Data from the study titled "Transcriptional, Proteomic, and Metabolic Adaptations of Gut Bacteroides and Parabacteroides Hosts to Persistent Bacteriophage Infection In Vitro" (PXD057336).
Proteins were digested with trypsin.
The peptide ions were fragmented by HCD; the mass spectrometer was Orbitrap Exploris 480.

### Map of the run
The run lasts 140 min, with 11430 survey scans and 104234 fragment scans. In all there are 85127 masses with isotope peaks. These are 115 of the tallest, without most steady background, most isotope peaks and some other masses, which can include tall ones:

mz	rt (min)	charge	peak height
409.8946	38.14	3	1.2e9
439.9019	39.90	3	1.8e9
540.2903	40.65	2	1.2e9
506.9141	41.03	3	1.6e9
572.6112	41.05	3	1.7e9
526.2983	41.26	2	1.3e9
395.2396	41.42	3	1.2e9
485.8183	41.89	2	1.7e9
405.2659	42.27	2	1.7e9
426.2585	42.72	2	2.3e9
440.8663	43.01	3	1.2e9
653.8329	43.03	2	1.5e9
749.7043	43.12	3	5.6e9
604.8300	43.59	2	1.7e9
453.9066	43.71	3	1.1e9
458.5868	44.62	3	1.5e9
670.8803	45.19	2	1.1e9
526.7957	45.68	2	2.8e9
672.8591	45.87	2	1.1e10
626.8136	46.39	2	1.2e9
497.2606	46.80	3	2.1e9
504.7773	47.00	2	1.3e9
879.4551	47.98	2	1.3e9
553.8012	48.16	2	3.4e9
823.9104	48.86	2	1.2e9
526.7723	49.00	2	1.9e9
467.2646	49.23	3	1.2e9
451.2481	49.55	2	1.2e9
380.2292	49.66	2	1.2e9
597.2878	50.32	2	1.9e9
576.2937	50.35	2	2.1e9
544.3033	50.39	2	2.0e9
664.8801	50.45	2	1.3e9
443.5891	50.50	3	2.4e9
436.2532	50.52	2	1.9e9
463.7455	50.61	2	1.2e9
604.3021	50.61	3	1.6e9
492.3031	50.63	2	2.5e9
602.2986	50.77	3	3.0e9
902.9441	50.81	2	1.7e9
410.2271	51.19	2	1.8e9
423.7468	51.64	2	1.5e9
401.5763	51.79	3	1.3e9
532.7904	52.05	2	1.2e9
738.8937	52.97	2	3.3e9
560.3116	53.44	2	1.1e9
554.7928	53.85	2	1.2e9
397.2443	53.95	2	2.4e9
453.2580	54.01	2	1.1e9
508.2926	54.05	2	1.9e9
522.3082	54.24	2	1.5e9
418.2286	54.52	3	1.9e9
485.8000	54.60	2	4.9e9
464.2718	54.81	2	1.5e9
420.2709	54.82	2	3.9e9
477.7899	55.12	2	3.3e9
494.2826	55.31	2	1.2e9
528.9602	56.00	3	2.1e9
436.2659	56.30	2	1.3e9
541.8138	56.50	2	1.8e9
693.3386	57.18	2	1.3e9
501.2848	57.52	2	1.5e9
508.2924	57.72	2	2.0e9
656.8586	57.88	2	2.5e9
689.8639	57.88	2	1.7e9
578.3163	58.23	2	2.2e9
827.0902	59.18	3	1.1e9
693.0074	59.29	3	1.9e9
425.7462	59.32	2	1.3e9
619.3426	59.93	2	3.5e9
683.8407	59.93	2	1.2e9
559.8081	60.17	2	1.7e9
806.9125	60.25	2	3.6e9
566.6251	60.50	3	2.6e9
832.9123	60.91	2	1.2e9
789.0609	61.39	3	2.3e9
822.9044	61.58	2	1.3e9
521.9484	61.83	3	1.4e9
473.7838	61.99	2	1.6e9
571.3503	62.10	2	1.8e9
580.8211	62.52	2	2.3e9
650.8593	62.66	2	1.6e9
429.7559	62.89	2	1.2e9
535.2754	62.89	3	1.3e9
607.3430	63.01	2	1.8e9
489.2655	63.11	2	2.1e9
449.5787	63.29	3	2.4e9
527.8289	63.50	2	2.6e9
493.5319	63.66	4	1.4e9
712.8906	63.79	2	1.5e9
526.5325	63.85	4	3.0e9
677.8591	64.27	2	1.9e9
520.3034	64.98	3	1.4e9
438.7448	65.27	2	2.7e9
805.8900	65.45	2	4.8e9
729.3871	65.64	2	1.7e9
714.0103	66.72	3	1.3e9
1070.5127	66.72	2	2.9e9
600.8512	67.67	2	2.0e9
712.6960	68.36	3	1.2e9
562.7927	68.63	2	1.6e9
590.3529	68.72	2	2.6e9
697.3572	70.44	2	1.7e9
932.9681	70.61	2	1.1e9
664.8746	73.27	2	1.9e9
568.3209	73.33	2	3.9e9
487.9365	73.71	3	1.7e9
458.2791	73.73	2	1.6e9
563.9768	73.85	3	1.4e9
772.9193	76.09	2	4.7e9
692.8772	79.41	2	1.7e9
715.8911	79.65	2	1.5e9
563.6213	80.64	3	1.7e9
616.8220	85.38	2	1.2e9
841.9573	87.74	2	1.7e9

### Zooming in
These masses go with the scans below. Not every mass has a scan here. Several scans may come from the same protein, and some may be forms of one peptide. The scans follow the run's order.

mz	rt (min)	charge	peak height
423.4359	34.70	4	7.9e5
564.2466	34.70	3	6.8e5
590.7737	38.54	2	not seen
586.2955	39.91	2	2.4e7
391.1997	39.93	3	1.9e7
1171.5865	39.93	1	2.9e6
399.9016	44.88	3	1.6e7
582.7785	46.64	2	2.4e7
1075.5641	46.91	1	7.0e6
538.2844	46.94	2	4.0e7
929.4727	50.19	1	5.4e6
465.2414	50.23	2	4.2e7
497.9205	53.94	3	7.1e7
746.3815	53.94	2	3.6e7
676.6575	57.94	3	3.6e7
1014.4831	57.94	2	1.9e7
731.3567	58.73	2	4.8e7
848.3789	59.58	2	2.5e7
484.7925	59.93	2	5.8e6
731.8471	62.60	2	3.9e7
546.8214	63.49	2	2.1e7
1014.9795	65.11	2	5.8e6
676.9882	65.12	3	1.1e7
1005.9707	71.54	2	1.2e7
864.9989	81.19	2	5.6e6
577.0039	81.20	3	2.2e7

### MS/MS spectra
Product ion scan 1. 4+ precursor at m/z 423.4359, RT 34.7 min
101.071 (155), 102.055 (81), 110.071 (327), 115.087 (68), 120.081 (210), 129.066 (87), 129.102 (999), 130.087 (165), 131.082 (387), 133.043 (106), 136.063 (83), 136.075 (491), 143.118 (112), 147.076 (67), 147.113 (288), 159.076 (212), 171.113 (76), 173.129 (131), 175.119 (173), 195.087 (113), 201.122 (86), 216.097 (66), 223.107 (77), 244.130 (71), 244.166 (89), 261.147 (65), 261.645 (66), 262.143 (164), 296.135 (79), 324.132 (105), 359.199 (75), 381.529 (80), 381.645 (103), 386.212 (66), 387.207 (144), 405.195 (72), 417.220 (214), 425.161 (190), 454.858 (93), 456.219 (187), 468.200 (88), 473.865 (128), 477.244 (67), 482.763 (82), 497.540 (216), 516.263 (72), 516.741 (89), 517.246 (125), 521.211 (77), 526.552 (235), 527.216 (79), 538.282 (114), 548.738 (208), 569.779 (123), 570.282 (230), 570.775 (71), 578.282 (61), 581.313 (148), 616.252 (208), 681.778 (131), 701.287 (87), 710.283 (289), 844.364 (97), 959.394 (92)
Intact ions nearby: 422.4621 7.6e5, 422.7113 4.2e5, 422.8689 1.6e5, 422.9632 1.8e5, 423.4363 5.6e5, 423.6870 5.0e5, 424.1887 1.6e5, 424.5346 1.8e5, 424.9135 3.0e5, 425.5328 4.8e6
Matched peaks: 147.113 -> y1 +K; 262.143 -> y2 +D; 456.219 -> y4 +GH; 616.252 -> y5 +C(cam); 844.364 -> y7 +DL; 959.394 -> y8 +D; 548.738 -> y9^2+ +H; 681.778 -> y11^2+ +HE; 454.858 -> y11^3+; 710.283 -> y12^2+ +G; 473.865 -> y12^3+; 497.540 -> y13^3+ +A; 526.552 -> y14^3+ +S; 201.122 -> b2 +LS; 129.102 -> y1-H2O; 130.087 -> y1-NH3; 244.130 -> y2-H2O; 701.287 -> y12-H2O^2+; 173.129 -> a2; 244.166 -> a3; 216.097 -> int. SAG; 324.132 -> int. GHE; 468.200 -> int. LC(cam)GH; 102.055 -> immonium E; 110.071 -> immonium H; 133.043 -> immonium C(cam)
Proposed peptide: LSAGHEHDDLC(cam)GHDK, near certain

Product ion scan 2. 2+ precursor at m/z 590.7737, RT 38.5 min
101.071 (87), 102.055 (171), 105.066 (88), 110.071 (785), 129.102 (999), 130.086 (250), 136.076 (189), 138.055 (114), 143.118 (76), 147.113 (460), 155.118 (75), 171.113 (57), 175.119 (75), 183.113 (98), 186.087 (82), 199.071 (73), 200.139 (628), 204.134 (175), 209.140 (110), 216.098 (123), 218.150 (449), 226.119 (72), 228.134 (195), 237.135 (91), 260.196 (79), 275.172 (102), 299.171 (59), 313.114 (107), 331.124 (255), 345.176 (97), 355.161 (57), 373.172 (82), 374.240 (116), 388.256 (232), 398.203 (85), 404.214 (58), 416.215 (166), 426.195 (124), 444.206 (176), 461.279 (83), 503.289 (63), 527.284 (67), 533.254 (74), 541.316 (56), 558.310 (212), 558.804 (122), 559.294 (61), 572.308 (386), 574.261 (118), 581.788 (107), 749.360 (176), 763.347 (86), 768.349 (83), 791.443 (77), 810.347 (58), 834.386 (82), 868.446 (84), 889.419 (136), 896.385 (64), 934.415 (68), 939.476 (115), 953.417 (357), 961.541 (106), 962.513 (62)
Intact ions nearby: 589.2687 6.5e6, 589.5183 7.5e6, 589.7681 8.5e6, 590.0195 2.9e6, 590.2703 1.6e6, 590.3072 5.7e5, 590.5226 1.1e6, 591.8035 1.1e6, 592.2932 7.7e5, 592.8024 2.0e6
Matched peaks: 147.113 -> y1 +K; 204.134 -> y2 +G; 275.172 -> y3 +A; 374.240 -> y4 +V; 749.360 -> y8; 953.417 -> y10 +GM(ox); 228.134 -> b2 +NL; 129.102 -> y1-H2O; 130.086 -> y1-NH3; 889.419 -> y10-CH4SO; 200.139 -> a2
Proposed peptide: NLGM(ox)GC(cam)ASVAGK, near certain
Likely co-fragmented peptide: NESC(cam)GGHFREEYQTEEGEAK, 4+, precursor 590.00. Ions: 218.150 -> y2; 331.124 -> b3; 404.214 -> y4; 533.254 -> y5; 763.347 -> y7

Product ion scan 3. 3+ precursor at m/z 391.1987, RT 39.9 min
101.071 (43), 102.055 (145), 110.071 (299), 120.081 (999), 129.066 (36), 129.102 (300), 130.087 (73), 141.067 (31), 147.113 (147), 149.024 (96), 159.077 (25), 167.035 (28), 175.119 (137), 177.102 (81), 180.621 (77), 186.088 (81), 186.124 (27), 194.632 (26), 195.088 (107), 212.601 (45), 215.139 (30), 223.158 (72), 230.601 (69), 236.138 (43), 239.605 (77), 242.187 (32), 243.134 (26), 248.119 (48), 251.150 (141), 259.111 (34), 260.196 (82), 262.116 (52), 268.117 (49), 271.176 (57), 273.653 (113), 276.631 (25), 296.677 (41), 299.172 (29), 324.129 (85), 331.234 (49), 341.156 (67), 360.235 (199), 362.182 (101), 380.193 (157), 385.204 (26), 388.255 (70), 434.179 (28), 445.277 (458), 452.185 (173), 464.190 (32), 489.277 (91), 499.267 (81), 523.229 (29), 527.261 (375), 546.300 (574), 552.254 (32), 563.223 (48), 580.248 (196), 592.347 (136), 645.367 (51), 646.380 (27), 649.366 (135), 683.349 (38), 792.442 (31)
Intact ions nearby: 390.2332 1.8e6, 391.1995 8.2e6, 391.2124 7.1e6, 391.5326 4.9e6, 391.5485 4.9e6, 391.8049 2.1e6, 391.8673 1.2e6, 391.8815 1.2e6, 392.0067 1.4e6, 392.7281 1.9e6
Matched peaks: 147.113 -> y1 +K; 260.196 -> y2 +L; 331.234 -> y3 +A; 388.255 -> y4 +G; 194.632 -> y4^2+; 445.277 -> y5 +G; 592.347 -> y6 +F; 296.677 -> y6^2+; 649.366 -> y7 +G; 195.088 -> b2 +GH; 324.129 -> b3 +E; 452.185 -> b4 +Q; 523.229 -> b5 +A; 262.116 -> b5^2+; 580.248 -> b6 +G; 129.102 -> y1-H2O; 130.087 -> y1-NH3; 242.187 -> y2-H2O; 434.179 -> b4-H2O; 563.223 -> b6-NH3; 552.254 -> a6; 129.066 -> int. AG; 186.088 -> int. GGA; 299.172 -> int. GGAL; 101.071 -> immonium Q; 102.055 -> immonium E; 110.071 -> immonium H; 120.081 -> immonium F
Proposed peptide: GHEQAGFGGALK, near certain
Likely co-fragmented peptide: HLEFVGEGKR, 3+, precursor 391.21. Ions: 175.119 -> y1; 251.150 -> b2; 360.235 -> y3; 380.193 -> b3; 489.277 -> y4; 527.261 -> b4; 546.300 -> y5; 645.367 -> y6; 683.349 -> b6

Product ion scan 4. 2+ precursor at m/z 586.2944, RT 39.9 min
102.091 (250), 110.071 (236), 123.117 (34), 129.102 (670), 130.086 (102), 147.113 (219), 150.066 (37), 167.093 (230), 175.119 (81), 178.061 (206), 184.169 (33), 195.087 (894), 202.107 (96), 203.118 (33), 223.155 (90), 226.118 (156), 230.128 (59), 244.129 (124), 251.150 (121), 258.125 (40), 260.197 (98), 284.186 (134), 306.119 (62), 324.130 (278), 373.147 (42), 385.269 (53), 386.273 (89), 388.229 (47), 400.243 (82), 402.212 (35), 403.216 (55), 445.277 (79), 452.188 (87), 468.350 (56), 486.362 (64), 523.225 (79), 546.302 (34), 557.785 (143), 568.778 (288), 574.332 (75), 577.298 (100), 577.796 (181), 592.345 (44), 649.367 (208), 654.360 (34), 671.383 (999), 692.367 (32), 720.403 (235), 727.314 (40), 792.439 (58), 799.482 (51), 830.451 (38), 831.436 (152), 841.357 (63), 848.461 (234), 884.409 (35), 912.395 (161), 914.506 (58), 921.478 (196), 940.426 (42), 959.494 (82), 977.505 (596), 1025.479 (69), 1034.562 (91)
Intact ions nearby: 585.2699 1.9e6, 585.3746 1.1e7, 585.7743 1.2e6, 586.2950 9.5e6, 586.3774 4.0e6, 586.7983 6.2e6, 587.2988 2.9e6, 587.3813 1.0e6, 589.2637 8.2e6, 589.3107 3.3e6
Same neutral mass as scan 3, in a different charge state and at about the same time. Shared peaks include scan 3's b3, b4, b5, y1, y2, y5, y6 and y7.
Matched peaks: 147.113 -> y1 +K; 260.197 -> y2 +L; 445.277 -> y5 +GGA; 592.345 -> y6 +F; 649.367 -> y7 +G; 720.403 -> y8 +A; 848.461 -> y9 +Q; 977.505 -> y10 +E; 557.785 -> y11^2+ +H; 195.087 -> b2 +GH; 324.130 -> b3 +E; 452.188 -> b4 +Q; 523.225 -> b5 +A; 727.314 -> b7 +GF; 841.357 -> b9 +GG; 912.395 -> b10 +A; 1025.479 -> b11 +L; 129.102 -> y1-H2O; 130.086 -> y1-NH3; 831.436 -> y9-NH3; 959.494 -> y10-H2O; 306.119 -> b3-H2O; 167.093 -> a2; 110.071 -> immonium H
Proposed peptide: GHEQAGFGGALK, near certain
Likely co-fragmented peptide: HLEFVGEGKR, 2+, precursor 586.32. Ions: 175.119 -> y1; 251.150 -> b2; 546.302 -> y5; 792.439 -> y7; 921.478 -> y8; 1034.562 -> y9

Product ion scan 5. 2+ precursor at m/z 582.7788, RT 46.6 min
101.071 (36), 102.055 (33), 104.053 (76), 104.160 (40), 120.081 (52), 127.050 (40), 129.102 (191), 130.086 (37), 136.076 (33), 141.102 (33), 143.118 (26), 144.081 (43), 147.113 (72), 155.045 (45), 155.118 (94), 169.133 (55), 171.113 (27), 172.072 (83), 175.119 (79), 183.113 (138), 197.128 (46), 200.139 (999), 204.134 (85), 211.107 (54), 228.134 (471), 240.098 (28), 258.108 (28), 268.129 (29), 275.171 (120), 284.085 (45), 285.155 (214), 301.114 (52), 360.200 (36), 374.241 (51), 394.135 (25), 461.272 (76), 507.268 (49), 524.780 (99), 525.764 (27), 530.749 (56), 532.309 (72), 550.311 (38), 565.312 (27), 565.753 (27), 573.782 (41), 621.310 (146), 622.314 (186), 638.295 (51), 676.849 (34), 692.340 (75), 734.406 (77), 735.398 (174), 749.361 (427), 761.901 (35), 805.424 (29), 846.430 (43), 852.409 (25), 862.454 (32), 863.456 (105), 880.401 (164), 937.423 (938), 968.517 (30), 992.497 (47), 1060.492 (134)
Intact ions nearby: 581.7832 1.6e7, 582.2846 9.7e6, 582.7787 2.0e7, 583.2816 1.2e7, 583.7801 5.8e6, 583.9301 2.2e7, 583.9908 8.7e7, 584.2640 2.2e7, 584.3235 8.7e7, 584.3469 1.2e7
Compared with scan 2, the neutral mass is about 15.99 Da lighter. Recurring here: scan 2's b2, y1, y2, y3, y4 and y8. Shifted by that mass: that scan's y10 to 937.423.
Matched peaks: 147.113 -> y1 +K; 204.134 -> y2 +G; 275.171 -> y3 +A; 374.241 -> y4 +V; 461.272 -> y5 +S; 532.309 -> y6 +A; 692.340 -> y7 +C(cam); 749.361 -> y8 +G; 880.401 -> y9 +M; 937.423 -> y10 +G; 228.134 -> b2 +NL; 285.155 -> b3 +G; 129.102 -> y1-H2O; 130.086 -> y1-NH3; 211.107 -> b2-NH3; 268.129 -> b3-NH3; 200.139 -> a2; 143.118 -> int. LG-CO; 171.113 -> int. LG; 104.053 -> immonium M
Proposed peptide: NLGMGC(cam)ASVAGK, near certain
Likely co-fragmented peptide: GNEQINFNAR, 2+, precursor 581.78. Ions: 172.072 -> b2; 175.119 -> y1; 301.114 -> b3; 360.200 -> y3; 507.268 -> y4; 621.310 -> y5; 862.454 -> y7

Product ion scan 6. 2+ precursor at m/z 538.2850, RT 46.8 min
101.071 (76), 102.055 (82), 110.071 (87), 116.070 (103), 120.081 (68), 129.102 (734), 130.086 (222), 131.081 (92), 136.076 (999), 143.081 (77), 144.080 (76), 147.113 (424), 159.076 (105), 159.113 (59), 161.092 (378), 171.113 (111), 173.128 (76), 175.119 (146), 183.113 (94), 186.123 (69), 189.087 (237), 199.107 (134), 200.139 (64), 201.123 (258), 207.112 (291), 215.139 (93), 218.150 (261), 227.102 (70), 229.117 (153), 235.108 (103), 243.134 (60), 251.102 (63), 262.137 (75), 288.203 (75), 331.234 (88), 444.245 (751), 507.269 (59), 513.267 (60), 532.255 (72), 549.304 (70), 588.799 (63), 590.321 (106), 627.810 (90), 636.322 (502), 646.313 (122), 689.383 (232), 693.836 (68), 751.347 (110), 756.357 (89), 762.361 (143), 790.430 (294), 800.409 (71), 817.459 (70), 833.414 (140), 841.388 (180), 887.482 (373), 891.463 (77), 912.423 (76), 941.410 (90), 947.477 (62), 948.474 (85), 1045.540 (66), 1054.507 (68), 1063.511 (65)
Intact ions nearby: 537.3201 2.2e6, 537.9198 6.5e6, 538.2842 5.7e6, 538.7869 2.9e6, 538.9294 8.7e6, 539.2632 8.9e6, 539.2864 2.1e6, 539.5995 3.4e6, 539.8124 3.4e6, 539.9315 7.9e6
Matched peaks: 147.113 -> y1 +K; 262.137 -> y2 +D; 689.383 -> y6; 790.430 -> y7 +T; 887.482 -> y8 +P; 444.245 -> y8^2+; 189.087 -> b2 +TS; 129.102 -> y1-H2O; 130.086 -> y1-NH3; 912.423 -> b9-NH3; 161.092 -> a2; 513.267 -> int. PTSNL
Proposed peptide: TSPTSNLLDK, near certain

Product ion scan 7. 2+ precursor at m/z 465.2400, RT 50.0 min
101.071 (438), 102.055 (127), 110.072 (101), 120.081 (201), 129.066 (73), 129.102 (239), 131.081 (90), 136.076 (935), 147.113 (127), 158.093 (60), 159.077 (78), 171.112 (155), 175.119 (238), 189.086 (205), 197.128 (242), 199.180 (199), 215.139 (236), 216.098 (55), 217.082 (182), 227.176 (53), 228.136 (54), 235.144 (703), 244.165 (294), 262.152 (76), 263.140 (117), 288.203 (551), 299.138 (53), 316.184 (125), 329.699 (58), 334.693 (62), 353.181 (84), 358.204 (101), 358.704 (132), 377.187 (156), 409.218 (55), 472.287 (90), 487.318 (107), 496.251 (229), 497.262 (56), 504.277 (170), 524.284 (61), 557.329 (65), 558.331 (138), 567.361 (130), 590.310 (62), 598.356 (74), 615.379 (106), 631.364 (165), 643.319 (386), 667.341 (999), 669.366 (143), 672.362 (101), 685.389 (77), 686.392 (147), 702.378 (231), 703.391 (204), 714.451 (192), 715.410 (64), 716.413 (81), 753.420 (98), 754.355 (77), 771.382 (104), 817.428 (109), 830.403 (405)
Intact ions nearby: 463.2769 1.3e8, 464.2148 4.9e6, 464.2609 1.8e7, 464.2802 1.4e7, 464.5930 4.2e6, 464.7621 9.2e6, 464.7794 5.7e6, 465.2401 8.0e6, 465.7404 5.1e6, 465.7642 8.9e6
Matched peaks: 175.119 -> y1 +R; 288.203 -> y2 +L; 504.277 -> y4 +TD; 667.341 -> y5 +Y; 830.403 -> y6 +Y; 263.140 -> b2 +VY; 158.093 -> y1-NH3; 235.144 -> a2; 136.076 -> immonium Y
Proposed peptide: VYYTDLR, near certain
Likely co-fragmented peptide: ASQFSFSR, 2+, precursor 465.23. Ions: 159.077 -> b2; 262.152 -> y2; 409.218 -> y3; 496.251 -> y4; 643.319 -> y5; 771.382 -> y6

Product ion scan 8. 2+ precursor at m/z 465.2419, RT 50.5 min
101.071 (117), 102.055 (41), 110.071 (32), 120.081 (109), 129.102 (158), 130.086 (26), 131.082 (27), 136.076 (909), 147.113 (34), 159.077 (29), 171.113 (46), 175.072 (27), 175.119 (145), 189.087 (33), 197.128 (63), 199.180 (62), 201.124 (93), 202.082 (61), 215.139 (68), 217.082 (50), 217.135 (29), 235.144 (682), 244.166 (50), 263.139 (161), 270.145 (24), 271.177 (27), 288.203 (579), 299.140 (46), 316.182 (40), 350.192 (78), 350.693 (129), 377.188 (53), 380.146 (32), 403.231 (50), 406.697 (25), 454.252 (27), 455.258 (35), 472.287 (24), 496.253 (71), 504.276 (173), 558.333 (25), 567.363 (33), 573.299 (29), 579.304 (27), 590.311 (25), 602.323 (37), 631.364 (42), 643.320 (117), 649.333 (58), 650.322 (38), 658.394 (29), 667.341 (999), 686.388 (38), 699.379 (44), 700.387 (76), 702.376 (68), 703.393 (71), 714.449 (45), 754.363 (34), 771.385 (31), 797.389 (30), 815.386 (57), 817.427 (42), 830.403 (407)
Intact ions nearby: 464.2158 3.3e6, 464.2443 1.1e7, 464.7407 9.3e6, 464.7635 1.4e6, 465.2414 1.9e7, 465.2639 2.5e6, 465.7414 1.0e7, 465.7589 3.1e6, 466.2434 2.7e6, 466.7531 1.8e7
The same precursor as scan 7 and at about the same time. The peaks in common include that scan's b2, y1, y2, y4, y5 and y6.
Matched peaks: 175.119 -> y1 +R; 288.203 -> y2 +L; 403.231 -> y3 +D; 504.276 -> y4 +T; 667.341 -> y5 +Y; 830.403 -> y6 +Y; 263.139 -> b2 +VY; 271.177 -> y2-NH3; 649.333 -> y5-H2O; 406.697 -> y6-H2O^2+; 235.144 -> a2; 189.087 -> int. TD-CO; 217.082 -> int. TD; 380.146 -> int. YTD; 136.076 -> immonium Y
Proposed peptide: VYYTDLR, near certain

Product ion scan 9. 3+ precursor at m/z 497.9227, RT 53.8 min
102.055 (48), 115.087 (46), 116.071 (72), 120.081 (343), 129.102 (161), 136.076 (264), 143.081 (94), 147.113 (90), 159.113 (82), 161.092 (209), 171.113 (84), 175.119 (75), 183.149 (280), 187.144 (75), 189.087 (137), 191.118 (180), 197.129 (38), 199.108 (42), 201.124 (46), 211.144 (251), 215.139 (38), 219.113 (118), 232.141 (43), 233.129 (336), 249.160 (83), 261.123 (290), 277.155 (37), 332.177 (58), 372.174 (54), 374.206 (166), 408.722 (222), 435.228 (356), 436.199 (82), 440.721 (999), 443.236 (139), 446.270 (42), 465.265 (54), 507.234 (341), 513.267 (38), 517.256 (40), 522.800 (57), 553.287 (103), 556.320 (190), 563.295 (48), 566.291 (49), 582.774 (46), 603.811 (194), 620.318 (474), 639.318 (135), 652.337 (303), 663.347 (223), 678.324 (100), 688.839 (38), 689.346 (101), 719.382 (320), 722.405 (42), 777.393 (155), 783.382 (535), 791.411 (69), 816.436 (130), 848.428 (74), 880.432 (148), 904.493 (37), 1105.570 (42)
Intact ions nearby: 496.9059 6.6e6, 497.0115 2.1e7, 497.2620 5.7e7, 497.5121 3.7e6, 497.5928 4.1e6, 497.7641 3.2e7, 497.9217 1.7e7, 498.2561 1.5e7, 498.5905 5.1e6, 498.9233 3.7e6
Compared with scan 6, the neutral mass is about 416.19 Da heavier. Shared peaks include scan 6's b2. Moved by the same mass, divided by the ion's charge: that scan's y1 to 563.295 (y4 here), y2 to 678.324 (y5 here), y6 to 1105.570 (y9 here), y8^2+ to 652.337 (y11^2+ here).
Matched peaks: 175.119 -> y1 +R; 563.295 -> y4 +KME; 678.324 -> y5 +D; 791.411 -> y6 +L; 904.493 -> y7 +L; 1105.570 -> y9 +SN; 553.287 -> y9^2+; 603.811 -> y10^2+ +T; 652.337 -> y11^2+ +P; 435.228 -> y11^3+; 189.087 -> b2 +TS; 161.092 -> a2; 102.055 -> immonium E
Proposed peptide: TSPTSNLLDKMER, very likely
Likely co-fragmented peptide: LPYLANM(ox)R, 2+, precursor 497.26. Ions: 211.144 -> b2; 374.206 -> b3; 436.199 -> y3; 507.234 -> y4; 620.318 -> y5; 783.382 -> y6; 880.432 -> y7

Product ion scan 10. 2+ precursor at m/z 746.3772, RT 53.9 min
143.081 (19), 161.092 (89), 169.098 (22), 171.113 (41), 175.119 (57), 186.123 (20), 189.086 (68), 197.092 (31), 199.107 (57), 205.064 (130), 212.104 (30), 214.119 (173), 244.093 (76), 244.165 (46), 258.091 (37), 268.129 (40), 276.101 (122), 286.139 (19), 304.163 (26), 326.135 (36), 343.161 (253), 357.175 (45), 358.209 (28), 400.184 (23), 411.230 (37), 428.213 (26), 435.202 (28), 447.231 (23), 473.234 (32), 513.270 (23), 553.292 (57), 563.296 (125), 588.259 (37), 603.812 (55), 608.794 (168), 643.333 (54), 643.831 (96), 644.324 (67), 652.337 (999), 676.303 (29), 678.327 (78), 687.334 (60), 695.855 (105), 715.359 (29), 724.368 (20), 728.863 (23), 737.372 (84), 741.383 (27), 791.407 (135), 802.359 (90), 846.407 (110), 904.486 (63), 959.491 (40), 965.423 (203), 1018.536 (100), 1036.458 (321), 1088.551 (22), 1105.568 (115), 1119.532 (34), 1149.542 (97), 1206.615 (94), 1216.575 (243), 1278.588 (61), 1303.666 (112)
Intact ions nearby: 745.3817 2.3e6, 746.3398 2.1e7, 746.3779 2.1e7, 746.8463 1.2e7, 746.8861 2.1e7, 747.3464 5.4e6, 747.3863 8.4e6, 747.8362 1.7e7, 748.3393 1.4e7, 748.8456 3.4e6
Same neutral mass as scan 9, at another charge and at about the same time. The peaks in common include scan 9's y4, y5, y6, y7, y9, y9^2+, y10^2+ and y11^2+.
Matched peaks: 175.119 -> y1 +R; 304.163 -> y2 +E; 435.202 -> y3 +M; 563.296 -> y4 +K; 678.327 -> y5 +D; 791.407 -> y6 +L; 904.486 -> y7 +L; 1018.536 -> y8 +N; 1105.568 -> y9 +S; 553.292 -> y9^2+; 1206.615 -> y10 +T; 603.812 -> y10^2+; 1303.666 -> y11 +P; 652.337 -> y11^2+; 695.855 -> y12^2+ +S; 189.086 -> b2 +TS; 286.139 -> b3 +P; 588.259 -> b6 +TSN; 1088.551 -> y9-NH3; 643.333 -> y11-H2O^2+; 643.831 -> y11-NH3^2+; 687.334 -> y12-NH3^2+; 268.129 -> b3-H2O; 161.092 -> a2; 737.372 -> precursor-H2O^2+; 171.113 -> int. PT-CO; 199.107 -> int. PT; 400.184 -> int. PTSN; 513.270 -> int. PTSNL
Proposed peptide: TSPTSNLLDKMER, near certain
Likely co-fragmented peptide: VNEIAYDVDDNPK, 2+, precursor 746.35. Ions: 214.119 -> b2; 244.165 -> y2; 343.161 -> b3; 358.209 -> y3; 473.234 -> y4; 802.359 -> y7; 965.423 -> y8; 1036.458 -> y9; 1149.542 -> y10; 1278.588 -> y11

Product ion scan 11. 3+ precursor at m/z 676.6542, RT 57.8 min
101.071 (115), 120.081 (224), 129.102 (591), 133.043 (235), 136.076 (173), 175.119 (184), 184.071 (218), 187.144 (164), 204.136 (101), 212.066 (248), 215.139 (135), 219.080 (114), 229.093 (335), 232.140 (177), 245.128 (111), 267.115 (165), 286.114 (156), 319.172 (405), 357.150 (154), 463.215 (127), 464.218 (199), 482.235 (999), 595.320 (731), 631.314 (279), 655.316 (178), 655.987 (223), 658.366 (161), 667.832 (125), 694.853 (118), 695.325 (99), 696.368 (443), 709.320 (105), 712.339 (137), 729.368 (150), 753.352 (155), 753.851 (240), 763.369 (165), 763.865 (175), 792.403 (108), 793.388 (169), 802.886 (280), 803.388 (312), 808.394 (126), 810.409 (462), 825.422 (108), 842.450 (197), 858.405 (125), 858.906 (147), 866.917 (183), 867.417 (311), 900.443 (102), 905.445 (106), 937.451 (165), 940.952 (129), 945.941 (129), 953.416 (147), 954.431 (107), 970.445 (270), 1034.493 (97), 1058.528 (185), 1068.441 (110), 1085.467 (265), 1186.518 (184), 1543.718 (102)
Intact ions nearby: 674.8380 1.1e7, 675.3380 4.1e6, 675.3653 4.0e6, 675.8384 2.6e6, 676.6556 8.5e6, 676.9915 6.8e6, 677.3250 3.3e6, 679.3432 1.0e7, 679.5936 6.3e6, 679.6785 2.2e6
Matched peaks: 175.119 -> y1 +R; 232.140 -> y2 +G; 319.172 -> y3 +S; 482.235 -> y4 +Y; 595.320 -> y5 +L; 696.368 -> y6 +T; 810.409 -> y7 +N; 970.445 -> y8 +C(cam); 1085.467 -> y9 +D; 1186.518 -> y10 +T; 1543.718 -> y13 +PFL; 900.443 -> y16^2+ +GAK; 229.093 -> b2 +NN; 286.114 -> b3 +G; 357.150 -> b4 +A; 729.368 -> b7 +KPF; 842.450 -> b8 +L; 1058.528 -> b10 +TD; 792.403 -> y7-H2O; 793.388 -> y7-NH3; 953.416 -> y8-NH3; 1068.441 -> y9-NH3; 212.066 -> b2-NH3; 712.339 -> b7-NH3; 825.422 -> b8-NH3; 187.144 -> int. LT-CO; 215.139 -> int. LT; 245.128 -> int. PF; 120.081 -> immonium F; 133.043 -> immonium C(cam); 136.076 -> immonium Y
Proposed peptide: NNGAKPFLTDC(cam)NTLYSGR, very likely

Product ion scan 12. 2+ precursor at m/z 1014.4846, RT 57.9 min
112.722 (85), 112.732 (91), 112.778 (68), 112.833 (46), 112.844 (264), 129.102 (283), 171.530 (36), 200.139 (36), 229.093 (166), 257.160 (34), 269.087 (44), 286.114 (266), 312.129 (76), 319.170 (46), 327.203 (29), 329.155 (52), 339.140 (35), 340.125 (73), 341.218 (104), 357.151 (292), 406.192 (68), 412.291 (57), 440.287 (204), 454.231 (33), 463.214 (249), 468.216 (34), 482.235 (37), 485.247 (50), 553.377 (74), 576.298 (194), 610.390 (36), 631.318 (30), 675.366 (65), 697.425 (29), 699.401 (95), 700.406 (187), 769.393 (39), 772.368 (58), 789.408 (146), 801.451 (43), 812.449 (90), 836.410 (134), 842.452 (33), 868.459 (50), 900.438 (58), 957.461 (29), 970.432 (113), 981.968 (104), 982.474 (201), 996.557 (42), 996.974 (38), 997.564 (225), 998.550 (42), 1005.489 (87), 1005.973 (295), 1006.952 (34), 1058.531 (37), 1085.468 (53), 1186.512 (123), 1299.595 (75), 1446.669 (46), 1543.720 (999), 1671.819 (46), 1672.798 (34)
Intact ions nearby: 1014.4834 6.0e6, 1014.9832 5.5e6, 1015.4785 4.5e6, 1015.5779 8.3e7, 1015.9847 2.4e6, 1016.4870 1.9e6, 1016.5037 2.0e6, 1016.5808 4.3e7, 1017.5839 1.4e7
Same neutral mass as scan 11, at another charge and at about the same time. Recurring here: scan 11's b10, y3, y4, y8, y9, y10, y13 and y16^2+.
Matched peaks: 319.170 -> y3 +SGR; 482.235 -> y4 +Y; 970.432 -> y8; 1085.468 -> y9 +D; 1186.512 -> y10 +T; 1299.595 -> y11 +L; 1446.669 -> y12 +F; 1543.720 -> y13 +P; 772.368 -> y13^2+; 1671.819 -> y14 +K; 836.410 -> y14^2+; 900.438 -> y16^2+ +GA; 957.461 -> y17^2+ +N; 229.093 -> b2 +NN; 286.114 -> b3 +G; 357.151 -> b4 +A; 485.247 -> b5 +K; 842.452 -> b8 +PFL; 1058.531 -> b10 +TD; 269.087 -> b3-NH3; 339.140 -> b4-H2O; 340.125 -> b4-NH3; 468.216 -> b5-NH3; 329.155 -> a4; 1005.973 -> precursor-NH3^2+; 200.139 -> int. AK; 257.160 -> int. GAK
Proposed peptide: NNGAKPFLTDC(cam)NTLYSGR, near certain

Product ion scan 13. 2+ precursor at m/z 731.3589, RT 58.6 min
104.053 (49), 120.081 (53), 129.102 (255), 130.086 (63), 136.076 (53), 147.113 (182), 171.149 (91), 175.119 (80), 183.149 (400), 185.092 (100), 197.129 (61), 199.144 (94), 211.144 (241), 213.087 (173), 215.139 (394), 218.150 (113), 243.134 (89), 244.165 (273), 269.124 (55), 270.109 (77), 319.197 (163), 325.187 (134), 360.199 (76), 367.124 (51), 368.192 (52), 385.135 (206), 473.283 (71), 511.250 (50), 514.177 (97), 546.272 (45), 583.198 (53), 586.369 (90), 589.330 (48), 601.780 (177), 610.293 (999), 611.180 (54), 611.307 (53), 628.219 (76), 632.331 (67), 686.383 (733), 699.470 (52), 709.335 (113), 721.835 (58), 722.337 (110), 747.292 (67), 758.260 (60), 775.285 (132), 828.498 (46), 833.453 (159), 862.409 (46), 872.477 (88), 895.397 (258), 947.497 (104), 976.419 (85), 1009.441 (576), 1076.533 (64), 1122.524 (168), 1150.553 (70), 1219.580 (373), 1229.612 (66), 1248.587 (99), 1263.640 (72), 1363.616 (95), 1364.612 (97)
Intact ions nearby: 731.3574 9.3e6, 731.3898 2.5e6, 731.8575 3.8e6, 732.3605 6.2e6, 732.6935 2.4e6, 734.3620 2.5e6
Matched peaks: 147.113 -> y1 +K; 244.165 -> y2 +P; 546.272 -> y5 +C(cam)AA; 709.335 -> y6 +Y; 895.397 -> y8 +GE; 1009.441 -> y9 +N; 1122.524 -> y10 +L; 1219.580 -> y11 +P; 610.293 -> y11^2+; 243.134 -> b2 +EI; 129.102 -> y1-H2O; 130.086 -> y1-NH3; 601.780 -> y11-NH3^2+; 215.139 -> a2; 183.149 -> int. IP-CO; 211.144 -> int. IP; 325.187 -> int. PLN; 511.250 -> int. PLNGE; 136.076 -> immonium Y
Proposed peptide: EIPLNGEYC(cam)AAPK, near certain

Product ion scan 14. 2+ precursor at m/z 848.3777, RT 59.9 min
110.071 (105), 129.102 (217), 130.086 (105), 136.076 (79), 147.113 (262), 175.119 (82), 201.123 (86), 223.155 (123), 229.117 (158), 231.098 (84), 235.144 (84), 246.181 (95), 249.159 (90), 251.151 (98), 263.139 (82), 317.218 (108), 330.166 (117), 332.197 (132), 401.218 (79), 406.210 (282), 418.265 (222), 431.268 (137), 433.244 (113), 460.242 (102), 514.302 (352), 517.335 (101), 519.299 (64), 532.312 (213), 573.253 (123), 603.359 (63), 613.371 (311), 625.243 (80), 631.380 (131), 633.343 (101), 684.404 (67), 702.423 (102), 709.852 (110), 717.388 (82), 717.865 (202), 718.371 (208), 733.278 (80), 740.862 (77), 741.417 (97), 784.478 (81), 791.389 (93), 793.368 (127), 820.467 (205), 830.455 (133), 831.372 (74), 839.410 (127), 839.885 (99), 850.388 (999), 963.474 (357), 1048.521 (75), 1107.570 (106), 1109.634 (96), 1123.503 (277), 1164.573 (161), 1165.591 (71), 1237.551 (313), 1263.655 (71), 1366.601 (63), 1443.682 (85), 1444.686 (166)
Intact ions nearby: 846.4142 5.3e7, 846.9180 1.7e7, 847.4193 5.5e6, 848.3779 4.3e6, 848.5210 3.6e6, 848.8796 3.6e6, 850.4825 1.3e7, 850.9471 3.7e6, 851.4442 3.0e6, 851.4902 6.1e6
Matched peaks: 147.113 -> y1 +K; 246.181 -> y2 +V; 406.210 -> y3 +C(cam); 519.299 -> y4 +I; 633.343 -> y5 +N; 793.368 -> y6 +C(cam); 850.388 -> y7 +G; 963.474 -> y8 +I; 1123.503 -> y9 +C(cam); 1237.551 -> y10 +N; 1366.601 -> y11 +E; 229.117 -> b2 +ID; 330.166 -> b3 +T; 573.253 -> b5 +EN; 733.278 -> b6 +C(cam); 129.102 -> y1-H2O; 130.086 -> y1-NH3; 201.123 -> a2
Proposed peptide: IDTENC(cam)IGC(cam)NIC(cam)VK, near certain

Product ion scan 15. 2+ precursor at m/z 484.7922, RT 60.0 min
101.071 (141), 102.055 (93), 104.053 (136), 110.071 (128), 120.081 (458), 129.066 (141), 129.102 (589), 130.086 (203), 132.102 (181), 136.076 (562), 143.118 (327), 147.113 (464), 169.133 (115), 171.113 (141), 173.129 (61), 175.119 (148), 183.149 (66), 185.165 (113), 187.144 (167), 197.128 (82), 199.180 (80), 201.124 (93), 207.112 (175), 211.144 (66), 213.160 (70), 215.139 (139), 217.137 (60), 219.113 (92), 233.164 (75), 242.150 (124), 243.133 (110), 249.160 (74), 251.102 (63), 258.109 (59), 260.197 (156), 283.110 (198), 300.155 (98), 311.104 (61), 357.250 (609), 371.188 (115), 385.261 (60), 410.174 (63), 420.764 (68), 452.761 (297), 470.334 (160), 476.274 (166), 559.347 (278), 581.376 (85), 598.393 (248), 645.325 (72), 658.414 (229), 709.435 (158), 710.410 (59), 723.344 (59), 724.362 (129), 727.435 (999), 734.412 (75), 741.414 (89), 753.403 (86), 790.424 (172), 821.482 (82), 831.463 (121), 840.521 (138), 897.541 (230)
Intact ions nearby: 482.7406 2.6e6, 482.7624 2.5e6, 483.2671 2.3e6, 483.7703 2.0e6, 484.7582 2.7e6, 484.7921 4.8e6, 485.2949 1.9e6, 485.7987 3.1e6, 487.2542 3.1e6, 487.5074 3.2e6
Matched peaks: 147.113 -> y1 +K; 260.197 -> y2 +L; 357.250 -> y3 +P; 470.334 -> y4 +L; 598.393 -> y5 +Q; 727.435 -> y6 +E; 840.521 -> y7 +I; 420.764 -> y7^2+; 897.541 -> y8 +G; 129.066 -> b2 +AG; 242.150 -> b3 +I; 129.102 -> y1-H2O; 130.086 -> y1-NH3; 710.410 -> y6-NH3; 101.071 -> a2; 476.274 -> precursor-NH3^2+; 300.155 -> int. GIE; 102.055 -> immonium E
Proposed peptide: AGIEQLPLK, near certain

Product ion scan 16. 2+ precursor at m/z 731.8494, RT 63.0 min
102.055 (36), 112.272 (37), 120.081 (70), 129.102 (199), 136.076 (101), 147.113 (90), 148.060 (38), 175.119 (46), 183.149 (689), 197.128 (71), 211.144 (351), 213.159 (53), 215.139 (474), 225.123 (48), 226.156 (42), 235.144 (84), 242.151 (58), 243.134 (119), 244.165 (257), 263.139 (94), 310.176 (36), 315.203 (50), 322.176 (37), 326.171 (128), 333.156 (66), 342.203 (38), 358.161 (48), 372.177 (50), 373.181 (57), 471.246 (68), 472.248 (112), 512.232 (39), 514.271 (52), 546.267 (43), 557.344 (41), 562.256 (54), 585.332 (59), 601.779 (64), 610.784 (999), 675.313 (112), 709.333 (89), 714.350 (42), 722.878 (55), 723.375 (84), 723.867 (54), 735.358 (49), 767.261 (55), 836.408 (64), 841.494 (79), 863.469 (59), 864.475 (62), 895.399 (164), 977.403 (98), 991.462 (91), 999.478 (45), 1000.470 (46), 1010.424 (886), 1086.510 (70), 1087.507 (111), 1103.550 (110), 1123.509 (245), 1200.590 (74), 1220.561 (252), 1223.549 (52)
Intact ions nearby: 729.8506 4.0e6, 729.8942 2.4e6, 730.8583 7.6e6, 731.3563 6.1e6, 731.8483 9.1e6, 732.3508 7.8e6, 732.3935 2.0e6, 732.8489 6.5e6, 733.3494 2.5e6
Compared with scan 13, the neutral mass is about 0.98 Da heavier. The peaks in common include scan 13's b2, y1, y2, y5, y6 and y8. Moved by the same mass, divided by the ion's charge: scan 13's y9 to 1010.424, y10 to 1123.509, y11 to 1220.561, y11^2+ to 610.784.
Matched peaks: 147.113 -> y1 +K; 244.165 -> y2 +P; 315.203 -> y3 +A; 546.267 -> y5 +C(cam)A; 709.333 -> y6 +Y; 895.399 -> y8 +GE; 1010.424 -> y9 +N(deam); 1123.509 -> y10 +L; 562.256 -> y10^2+; 1220.561 -> y11 +P; 610.784 -> y11^2+; 243.134 -> b2 +EI; 129.102 -> y1-H2O; 226.156 -> y2-H2O; 601.779 -> y11-H2O^2+; 225.123 -> b2-H2O; 322.176 -> b3-H2O; 102.055 -> a1; 215.139 -> a2; 183.149 -> int. IP-CO; 211.144 -> int. IP; 326.171 -> int. PLN(deam); 512.232 -> int. PLN(deam)GE; 136.076 -> immonium Y
Proposed peptide: EIPLN(deam)GEYC(cam)AAPK, near certain

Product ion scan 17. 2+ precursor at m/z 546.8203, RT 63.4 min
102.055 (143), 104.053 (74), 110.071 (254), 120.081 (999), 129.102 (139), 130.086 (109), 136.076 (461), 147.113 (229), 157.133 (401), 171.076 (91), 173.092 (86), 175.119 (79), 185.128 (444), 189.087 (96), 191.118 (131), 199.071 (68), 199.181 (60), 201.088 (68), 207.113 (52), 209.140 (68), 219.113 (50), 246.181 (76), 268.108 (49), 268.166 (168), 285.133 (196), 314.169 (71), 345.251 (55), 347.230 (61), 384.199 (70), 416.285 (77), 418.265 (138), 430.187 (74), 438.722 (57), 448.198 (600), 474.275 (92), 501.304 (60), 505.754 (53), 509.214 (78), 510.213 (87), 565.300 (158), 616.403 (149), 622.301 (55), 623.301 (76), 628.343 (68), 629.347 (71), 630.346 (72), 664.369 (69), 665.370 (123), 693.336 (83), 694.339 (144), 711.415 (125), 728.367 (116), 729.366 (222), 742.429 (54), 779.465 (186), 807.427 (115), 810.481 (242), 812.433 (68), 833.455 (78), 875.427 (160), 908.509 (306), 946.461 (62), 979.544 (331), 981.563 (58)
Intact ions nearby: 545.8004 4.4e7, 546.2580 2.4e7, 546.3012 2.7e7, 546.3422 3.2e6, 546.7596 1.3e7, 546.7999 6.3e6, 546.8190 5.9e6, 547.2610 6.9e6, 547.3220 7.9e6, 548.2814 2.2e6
Matched peaks: 147.113 -> y1 +K; 246.181 -> y2 +V; 345.251 -> y3 +V; 416.285 -> y4 +A; 616.403 -> y6 +SL; 779.465 -> y7 +Y; 908.509 -> y8 +E; 979.544 -> y9 +A; 185.128 -> b2 +IA; 314.169 -> b3 +E; 129.102 -> y1-H2O; 130.086 -> y1-NH3; 157.133 -> a2; 102.055 -> immonium E; 136.076 -> immonium Y
Proposed peptide: IAEYSLAVVK, near certain
Likely co-fragmented peptide: ESFYM(ox)ASLK, 2+, precursor 546.26. Ions: 347.230 -> y3; 418.265 -> y4; 565.300 -> y5; 728.367 -> y6; 875.427 -> y7

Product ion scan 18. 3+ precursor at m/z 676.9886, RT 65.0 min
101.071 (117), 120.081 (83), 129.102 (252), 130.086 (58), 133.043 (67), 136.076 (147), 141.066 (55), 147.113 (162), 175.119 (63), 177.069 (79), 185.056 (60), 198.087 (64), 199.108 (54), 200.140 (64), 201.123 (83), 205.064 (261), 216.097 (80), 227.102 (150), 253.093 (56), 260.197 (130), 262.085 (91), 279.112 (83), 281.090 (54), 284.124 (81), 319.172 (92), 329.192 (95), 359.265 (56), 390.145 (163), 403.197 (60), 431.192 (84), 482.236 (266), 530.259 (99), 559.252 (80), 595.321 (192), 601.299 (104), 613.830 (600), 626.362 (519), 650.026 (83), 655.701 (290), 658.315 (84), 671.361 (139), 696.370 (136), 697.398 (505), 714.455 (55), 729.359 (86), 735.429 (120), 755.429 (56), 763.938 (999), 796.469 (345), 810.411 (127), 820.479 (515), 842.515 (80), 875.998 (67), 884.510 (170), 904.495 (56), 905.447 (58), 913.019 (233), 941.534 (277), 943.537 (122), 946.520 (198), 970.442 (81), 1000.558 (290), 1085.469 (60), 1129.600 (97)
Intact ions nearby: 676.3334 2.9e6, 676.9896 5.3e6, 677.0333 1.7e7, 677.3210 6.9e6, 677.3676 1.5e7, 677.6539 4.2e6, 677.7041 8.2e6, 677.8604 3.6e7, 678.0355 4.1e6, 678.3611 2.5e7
Against scan 12, the neutral mass is about 0.99 Da heavier. Shared peaks include that scan's y3, y4, y8 and y9.
Matched peaks: 175.119 -> y1 +R; 319.172 -> y3 +SG; 482.236 -> y4 +Y; 595.321 -> y5 +L; 696.370 -> y6 +T; 810.411 -> y7 +N; 970.442 -> y8 +C(cam); 1085.469 -> y9 +D; 530.259 -> b10^2+; 120.081 -> immonium F; 133.043 -> immonium C(cam); 136.076 -> immonium Y
Proposed peptide: NN(deam)GAKPFLTDC(cam)NTLYSGR, likely; N(deam)NGAKPFLTDC(cam)NTLYSGR, long shot
The doubt is over which residue is modified.

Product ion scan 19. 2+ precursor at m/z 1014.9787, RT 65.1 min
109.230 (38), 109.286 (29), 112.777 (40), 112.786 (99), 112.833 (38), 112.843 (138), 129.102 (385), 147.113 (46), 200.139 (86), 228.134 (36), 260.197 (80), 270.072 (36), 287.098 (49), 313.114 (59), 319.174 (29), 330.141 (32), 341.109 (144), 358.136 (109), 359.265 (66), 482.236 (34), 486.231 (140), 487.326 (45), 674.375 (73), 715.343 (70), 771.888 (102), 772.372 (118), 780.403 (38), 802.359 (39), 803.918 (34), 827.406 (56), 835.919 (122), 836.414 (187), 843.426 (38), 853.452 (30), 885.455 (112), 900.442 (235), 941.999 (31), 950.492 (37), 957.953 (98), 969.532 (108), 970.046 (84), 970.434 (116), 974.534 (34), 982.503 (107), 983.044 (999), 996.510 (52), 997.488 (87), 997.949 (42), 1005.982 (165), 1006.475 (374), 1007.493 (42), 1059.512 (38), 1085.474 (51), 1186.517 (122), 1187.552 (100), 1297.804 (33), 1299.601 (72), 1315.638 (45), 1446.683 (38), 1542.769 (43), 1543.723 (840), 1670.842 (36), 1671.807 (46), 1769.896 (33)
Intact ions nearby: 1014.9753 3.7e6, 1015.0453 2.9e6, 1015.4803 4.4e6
Relative to scan 12, this peptide measures about 0.99 Da heavier. Recurring here: scan 12's y10, y11, y12, y13, y13^2+, y14, y14^2+ and y16^2+. Shifted by that mass: scan 12's b3 to 287.098, b4 to 358.136, b5 to 486.231, b8 to 843.426, b10 to 1059.512.
Matched peaks: 319.174 -> y3 +SGR; 482.236 -> y4 +Y; 970.434 -> y8; 1085.474 -> y9 +D; 1186.517 -> y10 +T; 1299.601 -> y11 +L; 1446.683 -> y12 +F; 1543.723 -> y13 +P; 772.372 -> y13^2+; 1671.807 -> y14 +K; 836.414 -> y14^2+; 900.442 -> y16^2+ +GA; 957.953 -> y17^2+ +N(deam); 287.098 -> b3 +NN(deam)G; 358.136 -> b4 +A; 486.231 -> b5 +K; 843.426 -> b8 +PFL; 1059.512 -> b10 +TD; 827.406 -> y14-H2O^2+; 270.072 -> b3-NH3; 341.109 -> b4-NH3; 330.141 -> a4; 1005.982 -> precursor-H2O^2+; 1006.475 -> precursor-NH3^2+; 200.139 -> int. AK
Proposed peptide: NN(deam)GAKPFLTDC(cam)NTLYSGR, near certain

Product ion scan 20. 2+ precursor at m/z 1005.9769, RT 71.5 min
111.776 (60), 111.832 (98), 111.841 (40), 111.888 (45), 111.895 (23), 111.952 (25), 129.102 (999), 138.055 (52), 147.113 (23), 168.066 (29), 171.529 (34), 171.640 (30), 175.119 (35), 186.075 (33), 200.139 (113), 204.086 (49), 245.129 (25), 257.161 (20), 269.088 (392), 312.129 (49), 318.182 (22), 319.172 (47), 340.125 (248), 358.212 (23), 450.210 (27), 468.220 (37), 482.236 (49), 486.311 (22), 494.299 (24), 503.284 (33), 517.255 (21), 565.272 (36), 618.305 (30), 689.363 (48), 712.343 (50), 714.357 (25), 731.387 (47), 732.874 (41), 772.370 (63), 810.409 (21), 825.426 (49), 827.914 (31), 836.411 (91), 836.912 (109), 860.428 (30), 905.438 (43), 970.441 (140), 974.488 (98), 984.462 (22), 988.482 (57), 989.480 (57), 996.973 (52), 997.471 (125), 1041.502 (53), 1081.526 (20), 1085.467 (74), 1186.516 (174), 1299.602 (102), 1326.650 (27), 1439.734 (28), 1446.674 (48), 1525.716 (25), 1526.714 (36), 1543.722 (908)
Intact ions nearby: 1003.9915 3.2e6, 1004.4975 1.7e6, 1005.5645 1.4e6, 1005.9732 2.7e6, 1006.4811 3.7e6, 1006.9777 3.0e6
Matched peaks: 175.119 -> y1 +R; 319.172 -> y3 +SG; 482.236 -> y4 +Y; 810.409 -> y7 +NTL; 970.441 -> y8 +C(cam); 1085.467 -> y9 +D; 1186.516 -> y10 +T; 1299.602 -> y11 +L; 1446.674 -> y12 +F; 1543.722 -> y13 +P; 772.370 -> y13^2+; 836.411 -> y14^2+ +K; 269.088 -> b3 +N(-nh3)NG; 340.125 -> b4 +A; 468.220 -> b5 +K; 565.272 -> b6 +P; 712.343 -> b7 +F; 825.426 -> b8 +L; 1041.502 -> b10 +TD; 1525.716 -> y13-H2O; 450.210 -> b5-H2O; 312.129 -> a4; 996.973 -> precursor-H2O^2+; 200.139 -> int. AK; 245.129 -> int. PF; 257.161 -> int. GAK; 358.212 -> int. PFL; 486.311 -> int. KPFL; 836.912 -> y14^2+ 13C; 1526.714 -> y13-H2O 13C
Proposed peptide: N(-nh3)NGAKPFLTDC(cam)NTLYSGR, long shot; NN(-nh3)GAKPFLTDC(cam)NTLYSGR, long shot
The doubt is over which residue is modified.

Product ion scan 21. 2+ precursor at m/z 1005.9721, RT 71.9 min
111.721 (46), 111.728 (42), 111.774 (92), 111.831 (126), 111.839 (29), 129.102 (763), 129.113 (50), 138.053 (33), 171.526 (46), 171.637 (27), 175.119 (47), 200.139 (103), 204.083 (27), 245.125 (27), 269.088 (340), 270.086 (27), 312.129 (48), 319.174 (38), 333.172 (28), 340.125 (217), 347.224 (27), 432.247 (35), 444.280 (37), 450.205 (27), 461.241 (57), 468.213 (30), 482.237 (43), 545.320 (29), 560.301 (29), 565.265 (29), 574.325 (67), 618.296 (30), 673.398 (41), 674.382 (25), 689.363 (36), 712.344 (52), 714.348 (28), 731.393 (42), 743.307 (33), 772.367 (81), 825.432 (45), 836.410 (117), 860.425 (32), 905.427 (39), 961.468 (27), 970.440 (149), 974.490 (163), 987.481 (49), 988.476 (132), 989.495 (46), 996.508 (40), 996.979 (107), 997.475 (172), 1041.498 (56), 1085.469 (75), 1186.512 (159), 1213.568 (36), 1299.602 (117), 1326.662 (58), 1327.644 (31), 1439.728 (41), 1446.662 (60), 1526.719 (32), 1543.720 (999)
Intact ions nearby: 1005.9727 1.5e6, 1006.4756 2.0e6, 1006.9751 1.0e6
Matched peaks: 175.119 -> y1 +R; 319.174 -> y3 +SG; 482.237 -> y4 +Y; 970.440 -> y8; 1085.469 -> y9 +D; 1186.512 -> y10 +T; 1299.602 -> y11 +L; 1446.662 -> y12 +F; 1543.720 -> y13 +P; 772.367 -> y13^2+; 836.410 -> y14^2+ +K; 269.088 -> b3 +N(-nh3)NG; 340.125 -> b4 +A; 468.213 -> b5 +K; 565.265 -> b6 +P; 712.344 -> b7 +F; 825.432 -> b8 +L; 1041.498 -> b10 +TD; 450.205 -> b5-H2O; 312.129 -> a4; 996.979 -> precursor-H2O^2+; 200.139 -> int. AK; 129.113 -> immonium R; 997.475 -> precursor-H2O^2+ 13C
Proposed peptide: N(-nh3)NGAKPFLTDC(cam)NTLYSGR, long shot; NN(-nh3)GAKPFLTDC(cam)NTLYSGR, long shot
The doubt is over which residue is modified.

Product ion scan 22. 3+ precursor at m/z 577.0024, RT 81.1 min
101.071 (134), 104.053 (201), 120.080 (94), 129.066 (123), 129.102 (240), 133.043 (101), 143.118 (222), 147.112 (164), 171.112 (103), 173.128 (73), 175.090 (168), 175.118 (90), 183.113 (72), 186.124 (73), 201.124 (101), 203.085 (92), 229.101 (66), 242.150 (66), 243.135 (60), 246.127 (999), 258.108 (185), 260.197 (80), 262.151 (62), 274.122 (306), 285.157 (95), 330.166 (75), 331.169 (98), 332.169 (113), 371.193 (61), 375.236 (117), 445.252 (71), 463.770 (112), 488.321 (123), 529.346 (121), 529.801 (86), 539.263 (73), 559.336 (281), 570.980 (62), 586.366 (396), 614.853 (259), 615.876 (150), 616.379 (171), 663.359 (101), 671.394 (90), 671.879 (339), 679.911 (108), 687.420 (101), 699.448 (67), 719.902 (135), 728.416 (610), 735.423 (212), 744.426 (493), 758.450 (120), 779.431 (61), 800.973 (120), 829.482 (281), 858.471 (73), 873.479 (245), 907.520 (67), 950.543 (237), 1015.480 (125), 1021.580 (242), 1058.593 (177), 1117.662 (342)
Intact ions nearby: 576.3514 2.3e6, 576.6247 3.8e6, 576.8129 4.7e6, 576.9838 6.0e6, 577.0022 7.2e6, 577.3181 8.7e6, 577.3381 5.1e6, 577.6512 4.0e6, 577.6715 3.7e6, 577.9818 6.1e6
Against scan 15, this peptide measures about 760.42 Da heavier. Shared peaks include scan 15's b2, b3, y1 and y2. Shifted by that mass, divided by the ion's charge: that scan's y3 to 1117.662 (y10 here), y7^2+ to 800.973 (y14^2+ here).
Matched peaks: 147.112 -> y1 +K; 260.197 -> y2 +I; 779.431 -> y7; 907.520 -> y8 +K; 1117.662 -> y10 +PL; 559.336 -> y10^2+; 615.876 -> y11^2+ +L; 679.911 -> y12^2+ +Q; 744.426 -> y13^2+ +E; 800.973 -> y14^2+ +I; 829.482 -> y15^2+ +G; 129.066 -> b2 +AG; 242.150 -> b3 +I; 371.193 -> b4 +E; 129.102 -> y1-H2O; 671.394 -> y12-NH3^2+; 735.423 -> y13-H2O^2+; 101.071 -> a2; 120.080 -> immonium F
Proposed peptide: AGIEQLPLKDSFVAIK, near certain
Likely co-fragmented peptide: C(cam)ILNGLGKDAAQIISR, 3+, precursor 576.98. Ions: 175.118 -> y1; 262.151 -> y2; 274.122 -> b2; 375.236 -> y3; 488.321 -> y4; 616.379 -> y5; 687.420 -> y6; 758.450 -> y7; 873.479 -> y8; 1058.593 -> y10

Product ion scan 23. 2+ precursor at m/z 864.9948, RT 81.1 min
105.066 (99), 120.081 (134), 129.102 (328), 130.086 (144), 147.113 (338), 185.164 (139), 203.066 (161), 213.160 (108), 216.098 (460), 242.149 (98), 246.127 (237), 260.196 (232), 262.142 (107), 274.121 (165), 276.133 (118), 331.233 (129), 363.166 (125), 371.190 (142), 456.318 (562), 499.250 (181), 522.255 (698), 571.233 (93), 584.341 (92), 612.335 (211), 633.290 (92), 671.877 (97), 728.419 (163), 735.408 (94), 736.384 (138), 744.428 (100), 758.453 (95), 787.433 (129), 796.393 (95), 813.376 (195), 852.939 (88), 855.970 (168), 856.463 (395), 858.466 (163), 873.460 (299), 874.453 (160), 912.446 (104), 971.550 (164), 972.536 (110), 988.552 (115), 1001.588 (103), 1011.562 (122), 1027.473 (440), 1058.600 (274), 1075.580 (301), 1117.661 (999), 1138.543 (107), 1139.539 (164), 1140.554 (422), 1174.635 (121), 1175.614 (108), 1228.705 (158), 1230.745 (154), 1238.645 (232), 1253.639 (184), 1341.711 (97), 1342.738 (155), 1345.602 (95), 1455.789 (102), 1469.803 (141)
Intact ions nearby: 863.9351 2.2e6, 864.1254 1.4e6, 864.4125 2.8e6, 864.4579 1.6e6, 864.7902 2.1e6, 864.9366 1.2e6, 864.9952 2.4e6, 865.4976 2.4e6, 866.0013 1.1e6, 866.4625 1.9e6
Same neutral mass as scan 22, in a different charge state and at about the same time. Shared peaks include that scan's b3, b4, y1, y2, y10 and y13^2+.
Matched peaks: 147.113 -> y1 +K; 260.196 -> y2 +I; 331.233 -> y3 +A; 1117.661 -> y10; 1230.745 -> y11 +L; 744.428 -> y13^2+ +EQ; 242.149 -> b3 +AGI; 371.190 -> b4 +E; 499.250 -> b5 +Q; 612.335 -> b6 +L; 1469.803 -> b14; 735.408 -> b14^2+; 129.102 -> y1-H2O; 130.086 -> y1-NH3; 584.341 -> a6; 120.081 -> immonium F
Proposed peptide: AGIEQLPLKDSFVAIK, very likely
Likely co-fragmented peptide: SDANSLIDVYQPYDK, 2+, precursor 864.41. Ions: 203.066 -> b2; 262.142 -> y2; 522.255 -> y4; 813.376 -> y6; 912.446 -> y7; 1027.473 -> y8; 1140.554 -> y9; 1253.639 -> y10

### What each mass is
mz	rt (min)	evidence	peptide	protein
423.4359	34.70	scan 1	LSAGHEHDDLC(cam)GHDK	DUF362 domain-containing protein (A0A3E4L168)
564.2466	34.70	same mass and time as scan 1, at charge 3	LSAGHEHDDLC(cam)GHDK	DUF362 domain-containing protein (A0A3E4L168)
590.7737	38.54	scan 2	NLGM(ox)GC(cam)ASVAGK	DUF362 domain-containing protein (A0A3E4L168)
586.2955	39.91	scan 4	GHEQAGFGGALK	DUF362 domain-containing protein (A0A3E4L168)
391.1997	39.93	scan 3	GHEQAGFGGALK	DUF362 domain-containing protein (A0A3E4L168)
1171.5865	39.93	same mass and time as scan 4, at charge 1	GHEQAGFGGALK	DUF362 domain-containing protein (A0A3E4L168)
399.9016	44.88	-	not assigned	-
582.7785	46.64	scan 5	NLGMGC(cam)ASVAGK	DUF362 domain-containing protein (A0A3E4L168)
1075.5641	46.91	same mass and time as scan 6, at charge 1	TSPTSNLLDK	DUF362 domain-containing protein (A0A3E4L168)
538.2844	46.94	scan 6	TSPTSNLLDK	DUF362 domain-containing protein (A0A3E4L168)
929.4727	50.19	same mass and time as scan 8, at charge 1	VYYTDLR	DUF362 domain-containing protein (A0A3E4L168)
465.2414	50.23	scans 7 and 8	VYYTDLR	DUF362 domain-containing protein (A0A3E4L168)
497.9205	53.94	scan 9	TSPTSNLLDKMER	DUF362 domain-containing protein (A0A3E4L168)
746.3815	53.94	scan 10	TSPTSNLLDKMER	DUF362 domain-containing protein (A0A3E4L168)
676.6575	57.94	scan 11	NNGAKPFLTDC(cam)NTLYSGR	DUF362 domain-containing protein (A0A3E4L168)
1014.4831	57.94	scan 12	NNGAKPFLTDC(cam)NTLYSGR	DUF362 domain-containing protein (A0A3E4L168)
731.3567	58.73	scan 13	EIPLNGEYC(cam)AAPK	DUF362 domain-containing protein (A0A3E4L168)
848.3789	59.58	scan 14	IDTENC(cam)IGC(cam)NIC(cam)VK	DUF362 domain-containing protein (A0A3E4L168)
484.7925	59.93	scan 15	AGIEQLPLK	DUF362 domain-containing protein (A0A3E4L168)
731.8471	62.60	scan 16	EIPLN(deam)GEYC(cam)AAPK	DUF362 domain-containing protein (A0A3E4L168)
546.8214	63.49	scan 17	IAEYSLAVVK	DUF362 domain-containing protein (A0A3E4L168)
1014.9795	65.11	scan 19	NN(deam)GAKPFLTDC(cam)NTLYSGR	DUF362 domain-containing protein (A0A3E4L168)
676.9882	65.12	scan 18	NN(deam)GAKPFLTDC(cam)NTLYSGR (site uncertain)	DUF362 domain-containing protein (A0A3E4L168)
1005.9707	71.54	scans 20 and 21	N(-nh3)NGAKPFLTDC(cam)NTLYSGR (only a guess)	DUF362 domain-containing protein (A0A3E4L168), if the peptide is right
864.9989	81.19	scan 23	AGIEQLPLKDSFVAIK	DUF362 domain-containing protein (A0A3E4L168)
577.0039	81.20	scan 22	AGIEQLPLKDSFVAIK	DUF362 domain-containing protein (A0A3E4L168)

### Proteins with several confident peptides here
- Scans 1, 2, 3, 4, 5, 6, 7, 8, 9, 10, 11, 12, 13, 14, 15, 16, 17, 18, 19, 22 and 23: 12 peptides of DUF362 domain-containing protein (DWX27_04685, A0A3E4L168, Bacteroides intestinalis). These scans cover residues 6-25, 30-45, 71-88, 126-138, 157-180, 191-204, 256-265 and 327-341 of its 373 residues. Scans 20 and 21 may belong here too.